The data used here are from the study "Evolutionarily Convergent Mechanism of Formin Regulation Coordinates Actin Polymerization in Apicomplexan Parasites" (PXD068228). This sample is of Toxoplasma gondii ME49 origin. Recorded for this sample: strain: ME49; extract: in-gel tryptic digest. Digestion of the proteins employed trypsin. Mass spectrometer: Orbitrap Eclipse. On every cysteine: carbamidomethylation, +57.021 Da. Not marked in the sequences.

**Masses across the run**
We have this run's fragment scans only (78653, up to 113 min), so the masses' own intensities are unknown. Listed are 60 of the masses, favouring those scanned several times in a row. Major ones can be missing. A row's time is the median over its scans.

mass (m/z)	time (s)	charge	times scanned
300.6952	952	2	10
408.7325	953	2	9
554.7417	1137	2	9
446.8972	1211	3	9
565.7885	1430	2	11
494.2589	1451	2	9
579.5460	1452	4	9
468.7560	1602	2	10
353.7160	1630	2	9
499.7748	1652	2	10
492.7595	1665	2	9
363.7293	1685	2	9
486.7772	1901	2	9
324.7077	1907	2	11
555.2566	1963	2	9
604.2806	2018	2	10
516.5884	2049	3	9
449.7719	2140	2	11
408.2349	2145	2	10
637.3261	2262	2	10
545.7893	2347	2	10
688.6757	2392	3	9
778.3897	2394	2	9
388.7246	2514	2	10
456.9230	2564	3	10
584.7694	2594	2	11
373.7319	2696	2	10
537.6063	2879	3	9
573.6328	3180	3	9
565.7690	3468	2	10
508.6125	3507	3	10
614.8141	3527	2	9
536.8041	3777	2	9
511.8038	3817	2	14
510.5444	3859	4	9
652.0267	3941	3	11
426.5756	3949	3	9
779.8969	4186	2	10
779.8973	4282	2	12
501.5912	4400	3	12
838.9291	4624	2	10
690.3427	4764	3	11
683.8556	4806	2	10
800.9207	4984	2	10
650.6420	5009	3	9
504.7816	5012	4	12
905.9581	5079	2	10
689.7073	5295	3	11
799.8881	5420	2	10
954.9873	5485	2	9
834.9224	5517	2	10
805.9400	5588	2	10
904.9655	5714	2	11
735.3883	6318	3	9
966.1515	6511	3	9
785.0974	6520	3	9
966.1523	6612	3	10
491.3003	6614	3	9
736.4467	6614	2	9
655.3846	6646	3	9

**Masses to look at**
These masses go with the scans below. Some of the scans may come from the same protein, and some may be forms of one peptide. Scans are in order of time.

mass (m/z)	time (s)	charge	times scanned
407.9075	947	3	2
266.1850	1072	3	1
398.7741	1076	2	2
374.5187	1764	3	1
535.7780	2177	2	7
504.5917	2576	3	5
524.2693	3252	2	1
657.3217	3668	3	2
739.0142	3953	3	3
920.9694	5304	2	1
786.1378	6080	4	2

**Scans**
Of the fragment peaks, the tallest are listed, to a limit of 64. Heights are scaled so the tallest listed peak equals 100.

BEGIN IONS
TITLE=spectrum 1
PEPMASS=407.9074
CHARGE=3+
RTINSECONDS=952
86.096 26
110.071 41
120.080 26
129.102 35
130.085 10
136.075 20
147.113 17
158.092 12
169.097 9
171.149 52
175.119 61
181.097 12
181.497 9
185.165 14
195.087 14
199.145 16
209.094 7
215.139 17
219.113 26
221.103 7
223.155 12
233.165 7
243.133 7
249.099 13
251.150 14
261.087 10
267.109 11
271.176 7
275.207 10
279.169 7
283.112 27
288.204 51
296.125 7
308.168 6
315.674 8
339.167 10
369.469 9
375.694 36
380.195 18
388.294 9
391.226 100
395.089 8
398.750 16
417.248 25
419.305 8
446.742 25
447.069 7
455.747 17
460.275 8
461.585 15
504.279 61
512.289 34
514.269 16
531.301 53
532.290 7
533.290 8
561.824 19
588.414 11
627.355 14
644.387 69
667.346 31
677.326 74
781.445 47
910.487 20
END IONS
Peak labels: 175.119 is y1 +R | 531.301 is y4 +NNK | 644.387 is y5 +L | 781.445 is y6 +H | 391.226 is y6++ | 910.487 is y7 +E | 455.747 is y7++ | 512.289 is y8++ +L | 561.824 is y9++ +V | 199.145 is b2 +VV | 158.092 is y1-NH3 | 514.269 is y4-NH3 | 627.355 is y5-NH3 | 446.742 is y7-H2O++ | 171.149 is a2 | 215.139 is internal LE-CO | 223.155 is internal HL-CO | 243.133 is internal LE | 249.099 is internal EH-H2O | 251.150 is internal HL | 267.109 is internal EH | 380.195 is internal LEH | 86.096 is L/I immonium | 110.071 is H immonium
Best match: VVLEHLNNKR, very high

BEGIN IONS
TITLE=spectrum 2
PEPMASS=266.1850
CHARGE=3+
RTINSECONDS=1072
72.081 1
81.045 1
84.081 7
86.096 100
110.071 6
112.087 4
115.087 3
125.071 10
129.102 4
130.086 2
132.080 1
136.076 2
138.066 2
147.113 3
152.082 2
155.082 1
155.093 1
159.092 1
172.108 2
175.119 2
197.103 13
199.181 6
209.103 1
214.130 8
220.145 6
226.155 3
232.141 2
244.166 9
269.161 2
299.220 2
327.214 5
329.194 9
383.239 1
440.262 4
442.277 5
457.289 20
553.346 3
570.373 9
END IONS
Peak labels: 147.113 is y1 +K | 244.166 is y2 +P | 457.289 is y4 +GR | 570.373 is y5 +L | 129.102 is y1-H2O | 130.086 is y1-NH3 | 226.155 is y2-H2O | 383.239 is y3-NH3 | 440.262 is y4-NH3 | 553.346 is y5-NH3 | 199.181 is a2 | 214.130 is internal GR | 327.214 is internal LGR | 84.081 is K-NH3 immonium | 86.096 is L/I immonium | 112.087 is R-NH3 immonium
Best match: ILLGRPK, very high

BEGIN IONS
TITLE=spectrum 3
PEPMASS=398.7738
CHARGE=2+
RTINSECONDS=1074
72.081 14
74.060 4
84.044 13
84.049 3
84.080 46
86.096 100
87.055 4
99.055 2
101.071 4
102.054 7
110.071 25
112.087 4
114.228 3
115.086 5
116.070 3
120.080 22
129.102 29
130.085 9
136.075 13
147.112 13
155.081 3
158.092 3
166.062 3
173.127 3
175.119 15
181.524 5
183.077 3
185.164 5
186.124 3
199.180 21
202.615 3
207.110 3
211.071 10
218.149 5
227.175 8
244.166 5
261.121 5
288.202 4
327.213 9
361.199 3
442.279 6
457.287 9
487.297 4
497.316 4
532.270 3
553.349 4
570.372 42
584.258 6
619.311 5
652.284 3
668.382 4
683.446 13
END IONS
The same neutral mass as scan 2, at another charge and at about the same time. Recurring here: scan 2's y1, y2, y4 and y5.
Peak labels: 147.112 is y1 +K | 244.166 is y2 +P | 457.287 is y4 +GR | 570.372 is y5 +L | 227.175 is b2 +IL | 129.102 is y1-H2O | 130.085 is y1-NH3 | 553.349 is y5-NH3 | 199.180 is a2 | 327.213 is internal LGR | 84.080 is K-NH3 immonium | 86.096 is L/I immonium | 112.087 is R-NH3 immonium
Best match: ILLGRPK, high

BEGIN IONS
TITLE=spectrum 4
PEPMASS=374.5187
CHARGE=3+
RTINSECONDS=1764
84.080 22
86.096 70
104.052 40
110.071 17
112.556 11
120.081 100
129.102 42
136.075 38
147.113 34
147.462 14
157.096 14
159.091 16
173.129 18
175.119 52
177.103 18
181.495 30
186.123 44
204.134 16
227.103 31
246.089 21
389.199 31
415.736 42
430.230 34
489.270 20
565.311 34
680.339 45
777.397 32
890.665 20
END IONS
Peak labels: 147.113 is y1 +K | 565.311 is y4 +DRF | 680.339 is y5 +D | 777.397 is y6 +P | 389.199 is y6++ | 246.089 is b2 +MN | 129.102 is y1-H2O | 84.080 is K-NH3 immonium | 104.052 is M immonium | 120.081 is F immonium
Best match: MNVPDDRFK, very high

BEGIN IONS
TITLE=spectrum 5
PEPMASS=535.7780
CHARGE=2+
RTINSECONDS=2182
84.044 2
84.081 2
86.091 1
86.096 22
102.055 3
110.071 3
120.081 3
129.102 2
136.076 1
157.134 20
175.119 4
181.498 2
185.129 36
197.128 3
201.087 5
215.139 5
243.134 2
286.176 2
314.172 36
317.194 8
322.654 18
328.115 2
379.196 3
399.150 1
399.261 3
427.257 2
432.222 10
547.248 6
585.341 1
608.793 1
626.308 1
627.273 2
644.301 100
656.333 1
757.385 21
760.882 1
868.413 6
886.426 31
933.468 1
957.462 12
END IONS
Peak labels: 175.119 is y1 +R | 317.194 is y3 +AA | 432.222 is y4 +D | 547.248 is y5 +D | 644.301 is y6 +P | 322.654 is y6++ | 757.385 is y7 +L | 379.196 is y7++ | 886.426 is y8 +E | 957.462 is y9 +A | 185.129 is b2 +LA | 314.172 is b3 +E | 427.257 is b4 +L | 627.273 is y6-NH3 | 868.413 is y8-H2O | 157.134 is a2 | 286.176 is a3 | 399.261 is a4 | 201.087 is internal AE | 215.139 is internal EL-CO | 243.134 is internal EL | 328.115 is internal PDD | 399.150 is internal PDDA | 84.044 is E-H2O immonium | 86.096 is L/I immonium | 102.055 is E immonium
Best match: LAELPDDAAR, very high

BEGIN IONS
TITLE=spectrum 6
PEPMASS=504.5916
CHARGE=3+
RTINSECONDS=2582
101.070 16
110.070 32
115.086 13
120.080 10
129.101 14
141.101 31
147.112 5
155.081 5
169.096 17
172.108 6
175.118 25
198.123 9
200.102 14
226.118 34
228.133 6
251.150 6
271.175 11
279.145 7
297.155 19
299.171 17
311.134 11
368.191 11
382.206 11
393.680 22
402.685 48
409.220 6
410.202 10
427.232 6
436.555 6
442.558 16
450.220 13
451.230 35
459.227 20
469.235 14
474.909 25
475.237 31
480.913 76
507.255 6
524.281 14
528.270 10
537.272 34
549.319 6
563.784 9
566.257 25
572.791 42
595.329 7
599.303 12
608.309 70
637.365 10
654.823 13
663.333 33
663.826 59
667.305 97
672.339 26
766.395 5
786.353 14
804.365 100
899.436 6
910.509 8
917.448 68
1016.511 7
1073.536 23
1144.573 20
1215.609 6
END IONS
Peak labels: 175.118 is y1 +R | 451.230 is y3 +FE | 226.118 is y3++ | 566.257 is y4 +D | 667.305 is y5 +T | 804.365 is y6 +H | 402.685 is y6++ | 917.448 is y7 +I | 459.227 is y7++ | 1016.511 is y8 +V | 1073.536 is y9 +G | 537.272 is y9++ | 1144.573 is y10 +A | 572.791 is y10++ | 1215.609 is y11 +A | 608.309 is y11++ | 672.339 is y12++ +Q | 480.913 is y13+++ +P | 169.096 is b2 +AP | 297.155 is b3 +Q | 368.191 is b4 +A | 786.353 is y6-H2O | 393.680 is y6-H2O++ | 899.436 is y7-H2O | 450.220 is y7-H2O++ | 528.270 is y9-H2O++ | 563.784 is y10-H2O++ | 599.303 is y11-H2O++ | 663.333 is y12-H2O++ | 663.826 is y12-NH3++ | 279.145 is b3-H2O | 141.101 is a2 | 172.108 is internal QA-CO | 200.102 is internal QA | 228.133 is internal AGV | 251.150 is internal IH | 299.171 is internal AAGV | 524.281 is internal PQAAGV | 101.070 is Q immonium | 110.070 is H immonium | 120.080 is F immonium
Best match: APQAAGVIHTDFER, very high

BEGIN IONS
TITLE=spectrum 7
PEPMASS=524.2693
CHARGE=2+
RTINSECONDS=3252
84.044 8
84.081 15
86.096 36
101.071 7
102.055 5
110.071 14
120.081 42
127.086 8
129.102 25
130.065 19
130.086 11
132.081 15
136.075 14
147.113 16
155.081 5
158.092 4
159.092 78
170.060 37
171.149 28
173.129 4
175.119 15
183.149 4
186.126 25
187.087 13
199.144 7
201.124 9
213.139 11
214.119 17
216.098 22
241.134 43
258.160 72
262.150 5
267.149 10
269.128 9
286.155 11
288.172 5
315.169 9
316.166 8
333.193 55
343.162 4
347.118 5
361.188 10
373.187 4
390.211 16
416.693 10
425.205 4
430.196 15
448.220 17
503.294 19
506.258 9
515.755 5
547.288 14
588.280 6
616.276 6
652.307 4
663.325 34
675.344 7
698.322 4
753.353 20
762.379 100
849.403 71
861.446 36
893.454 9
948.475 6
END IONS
Peak labels: 147.113 is y1 +K | 333.193 is y2 +W | 448.220 is y3 +D | 547.288 is y4 +V | 675.344 is y5 +Q | 762.379 is y6 +S | 861.446 is y7 +V | 286.155 is b2 +WV | 373.187 is b3 +S | 129.102 is y1-H2O | 130.086 is y1-NH3 | 316.166 is y2-NH3 | 698.322 is b6-NH3 | 258.160 is a2 | 515.755 is parent-NH3++ | 315.169 is internal VSQ | 343.162 is internal QVD | 430.196 is internal SQVD | 84.044 is Q-NH3 immonium | 84.081 is K-NH3 immonium | 101.071 is Q immonium | 159.092 is W immonium
Best match: WVSQVDWK, very high

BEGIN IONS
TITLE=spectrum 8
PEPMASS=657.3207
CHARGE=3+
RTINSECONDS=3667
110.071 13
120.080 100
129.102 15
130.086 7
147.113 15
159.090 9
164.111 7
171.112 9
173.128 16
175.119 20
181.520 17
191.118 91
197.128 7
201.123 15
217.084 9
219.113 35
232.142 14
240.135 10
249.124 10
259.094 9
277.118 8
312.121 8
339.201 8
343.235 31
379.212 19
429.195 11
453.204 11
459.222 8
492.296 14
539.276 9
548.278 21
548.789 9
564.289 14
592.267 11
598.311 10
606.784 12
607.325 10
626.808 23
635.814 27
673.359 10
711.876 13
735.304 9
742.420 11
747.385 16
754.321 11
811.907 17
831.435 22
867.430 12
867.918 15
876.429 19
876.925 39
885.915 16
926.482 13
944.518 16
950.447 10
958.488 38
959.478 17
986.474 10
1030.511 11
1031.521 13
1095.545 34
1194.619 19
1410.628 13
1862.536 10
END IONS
Peak labels: 147.113 is y1 +K | 343.235 is y3 +PV | 742.420 is y7 | 958.488 is y9 +SE | 1095.545 is y10 +H | 548.278 is y10++ | 1194.619 is y11 +V | 711.876 is y13++ +DI | 747.385 is y14++ +A | 811.907 is y15++ +E | 876.429 is y16++ +E | 219.113 is b2 +AF | 129.102 is y1-H2O | 130.086 is y1-NH3 | 539.276 is y10-H2O++ | 867.430 is y16-H2O++ | 867.918 is y16-NH3++ | 191.118 is a2 | 197.128 is internal PV | 217.084 is internal SE | 249.124 is internal FE-CO | 259.094 is internal EE | 277.118 is internal FE | 110.071 is H immonium | 120.080 is F immonium | 876.925 is y16++ 13C
Best match: AFEEADIVHSEGEVNPVK, very high

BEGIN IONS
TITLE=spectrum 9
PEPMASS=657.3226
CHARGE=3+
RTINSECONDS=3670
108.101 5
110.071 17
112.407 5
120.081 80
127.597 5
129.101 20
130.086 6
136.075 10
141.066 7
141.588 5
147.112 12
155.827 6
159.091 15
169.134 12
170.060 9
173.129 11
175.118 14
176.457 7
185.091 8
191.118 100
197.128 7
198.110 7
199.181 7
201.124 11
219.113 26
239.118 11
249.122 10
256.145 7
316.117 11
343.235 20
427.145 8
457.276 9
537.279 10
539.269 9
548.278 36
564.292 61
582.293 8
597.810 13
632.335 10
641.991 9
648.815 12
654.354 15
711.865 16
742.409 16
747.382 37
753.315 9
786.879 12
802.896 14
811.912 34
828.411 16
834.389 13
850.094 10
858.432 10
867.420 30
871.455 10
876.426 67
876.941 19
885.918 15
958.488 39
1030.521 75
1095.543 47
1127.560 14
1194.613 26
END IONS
The same precursor as scan 8 and at about the same time. Recurring here: that scan's y9, y10, y10++, y11, y13++, y14++, y15++ and y16++.
Peak labels: 147.112 is y1 +K | 343.235 is y3 +PV | 457.276 is y4 +N | 742.409 is y7 +GEV | 871.455 is y8 +E | 958.488 is y9 +S | 1095.543 is y10 +H | 548.278 is y10++ | 1194.613 is y11 +V | 597.810 is y11++ | 654.354 is y12++ +I | 711.865 is y13++ +D | 747.382 is y14++ +A | 811.912 is y15++ +E | 876.426 is y16++ +E | 219.113 is b2 +AF | 129.101 is y1-H2O | 130.086 is y1-NH3 | 539.269 is y10-H2O++ | 802.896 is y15-H2O++ | 867.420 is y16-H2O++ | 191.118 is a2 | 169.134 is internal PV-CO | 197.128 is internal PV | 110.071 is H immonium | 120.081 is F immonium
Best match: AFEEADIVHSEGEVNPVK, very high

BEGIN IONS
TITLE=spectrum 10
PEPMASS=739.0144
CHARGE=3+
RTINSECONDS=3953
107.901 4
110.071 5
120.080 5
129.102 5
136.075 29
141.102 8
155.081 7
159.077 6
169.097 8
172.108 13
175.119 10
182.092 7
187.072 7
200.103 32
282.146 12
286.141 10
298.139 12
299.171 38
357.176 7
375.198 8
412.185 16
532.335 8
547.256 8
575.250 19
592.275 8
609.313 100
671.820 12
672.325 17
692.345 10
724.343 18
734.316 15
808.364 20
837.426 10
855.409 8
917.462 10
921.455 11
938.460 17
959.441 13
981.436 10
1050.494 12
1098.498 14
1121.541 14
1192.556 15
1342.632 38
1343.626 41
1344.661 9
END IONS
Peak labels: 175.119 is y1 +R | 375.198 is y3 +EA | 609.313 is y5 +PH | 724.343 is y6 +D | 837.426 is y7 +I | 938.460 is y8 +T | 1098.498 is y9 +C | 1342.632 is y11 +PF | 671.820 is y11++ | 200.103 is b2 +QA | 299.171 is b3 +V | 592.275 is y5-NH3 | 921.455 is y8-NH3 | 182.092 is b2-H2O | 282.146 is b3-NH3 | 692.345 is b7-H2O | 855.409 is b8-H2O | 172.108 is a2 | 141.102 is internal PA-CO | 169.097 is internal PA | 298.139 is internal PAE | 412.185 is internal PAEN | 575.250 is internal PAENY | 734.316 is internal PFCTID | 110.071 is H immonium | 120.080 is F immonium | 136.075 is Y immonium | 672.325 is y11++ 13C | 1343.626 is y11 13C
Best match: QAVPAENYPFCTIDPHEAR, very high

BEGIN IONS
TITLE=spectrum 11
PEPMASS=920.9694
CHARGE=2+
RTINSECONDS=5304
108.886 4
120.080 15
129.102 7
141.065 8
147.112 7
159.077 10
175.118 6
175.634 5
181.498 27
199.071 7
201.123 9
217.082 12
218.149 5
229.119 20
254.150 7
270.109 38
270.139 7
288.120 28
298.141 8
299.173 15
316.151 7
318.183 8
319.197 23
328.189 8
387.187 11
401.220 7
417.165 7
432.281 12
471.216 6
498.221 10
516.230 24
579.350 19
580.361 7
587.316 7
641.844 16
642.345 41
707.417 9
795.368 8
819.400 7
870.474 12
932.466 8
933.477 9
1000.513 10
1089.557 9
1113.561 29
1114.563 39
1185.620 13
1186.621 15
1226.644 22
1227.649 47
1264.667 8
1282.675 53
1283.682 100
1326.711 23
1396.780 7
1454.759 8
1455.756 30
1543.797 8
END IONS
Peak labels: 147.112 is y1 +K | 218.149 is y2 +A | 319.197 is y3 +T | 432.281 is y4 +L | 579.350 is y5 +F | 707.417 is y6 +Q | 870.474 is y7 +Y | 1113.561 is y9 +NE | 1226.644 is y10 +L | 1454.759 is y12 +EV | 159.077 is b2 +AS | 288.120 is b3 +E | 387.187 is b4 +V | 516.230 is b5 +E | 129.102 is y1-H2O | 201.123 is y2-NH3 | 141.065 is b2-H2O | 270.109 is b3-H2O | 498.221 is b5-H2O | 298.141 is internal SEV-H2O | 316.151 is internal SEV | 328.189 is internal VEV | 120.080 is F immonium | 1114.563 is y9 13C
Best match: ASEVEVLNEYQFLTAK, very high

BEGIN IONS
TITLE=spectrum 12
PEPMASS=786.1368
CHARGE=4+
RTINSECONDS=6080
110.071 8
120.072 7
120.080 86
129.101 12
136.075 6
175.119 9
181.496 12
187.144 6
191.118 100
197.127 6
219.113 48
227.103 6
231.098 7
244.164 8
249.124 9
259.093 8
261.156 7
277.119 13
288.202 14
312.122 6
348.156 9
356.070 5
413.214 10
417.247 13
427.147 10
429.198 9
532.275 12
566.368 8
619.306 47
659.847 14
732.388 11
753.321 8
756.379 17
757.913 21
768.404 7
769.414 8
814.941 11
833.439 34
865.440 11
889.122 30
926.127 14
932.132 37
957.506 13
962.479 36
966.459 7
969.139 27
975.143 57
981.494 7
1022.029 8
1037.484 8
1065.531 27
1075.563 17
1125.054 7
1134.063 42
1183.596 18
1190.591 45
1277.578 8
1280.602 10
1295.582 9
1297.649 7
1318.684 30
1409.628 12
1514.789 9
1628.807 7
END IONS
Against scan 9, this peptide measures about 1171.57 Da heavier. Recurring here: that scan's b2. Shifted by that mass, divided by the ion's charge: that scan's y1 to 1318.684 (y11 here), y3 to 1514.789 (y13 here), y10++ to 1134.063 (y20++ here), y11++ to 1183.596 (y21++ here), y13++ to 1297.649 (y23++ here).
Peak labels: 175.119 is y1 +R | 288.202 is y2 +L | 417.247 is y3 +E | 532.275 is y4 +D | 619.306 is y5 +S | 732.388 is y6 +I | 833.439 is y7 +T | 962.479 is y8 +E | 1075.563 is y9 +L | 1190.591 is y10 +D | 1318.684 is y11 +K | 659.847 is y11++ | 1514.789 is y13 +PV | 757.913 is y13++ | 814.941 is y14++ +N | 957.506 is y17++ +GEV | 1022.029 is y18++ +E | 1065.531 is y19++ +S | 1134.063 is y20++ +H | 756.379 is y20+++ | 1183.596 is y21++ +V | 1297.649 is y23++ +DI | 865.440 is y23+++ | 889.122 is y24+++ +A | 932.132 is y25+++ +E | 975.143 is y26+++ +E | 219.113 is b2 +AF | 348.156 is b3 +E | 1125.054 is y20-H2O++ | 191.118 is a2 | 197.127 is internal PV | 231.098 is internal ET | 249.124 is internal FE-CO | 259.093 is internal EE | 277.119 is internal FE | 429.198 is internal EADI | 110.071 is H immonium | 120.080 is F immonium
Best match: AFEEADIVHSEGEVNPVKDLETISDELR, very high

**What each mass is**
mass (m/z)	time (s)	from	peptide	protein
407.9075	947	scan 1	VVLEHLNNKR	Obg-like ATPase 1 (A0A125YQA6)
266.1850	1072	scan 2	ILLGRPK	Obg-like ATPase 1 (A0A125YQA6)
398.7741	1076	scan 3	ILLGRPK	Obg-like ATPase 1 (A0A125YQA6)
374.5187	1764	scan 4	MNVPDDRFK	Obg-like ATPase 1 (A0A125YQA6)
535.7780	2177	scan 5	LAELPDDAAR	Obg-like ATPase 1 (A0A125YQA6)
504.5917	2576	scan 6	APQAAGVIHTDFER	Obg-like ATPase 1 (A0A125YQA6)
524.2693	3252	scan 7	WVSQVDWK	Obg-like ATPase 1 (A0A125YQA6)
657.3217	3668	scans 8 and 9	AFEEADIVHSEGEVNPVK	Obg-like ATPase 1 (A0A125YQA6)
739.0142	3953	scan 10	QAVPAENYPFCTIDPHEAR	Obg-like ATPase 1 (A0A125YQA6)
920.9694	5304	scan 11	ASEVEVLNEYQFLTAK	Obg-like ATPase 1 (A0A125YQA6)
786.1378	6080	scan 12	AFEEADIVHSEGEVNPVKDLETISDELR	Obg-like ATPase 1 (A0A125YQA6)

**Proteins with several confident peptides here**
- Scans 1, 2, 3, 4, 5, 6, 7, 8, 9, 10, 11 and 12: 10 peptides of Obg-like ATPase 1 (TGME49_214350, A0A125YQA6). These scans cover residues 13-19, 44-71, 125-152, 190-223, 270-279 and 328-341 of its 396 residues.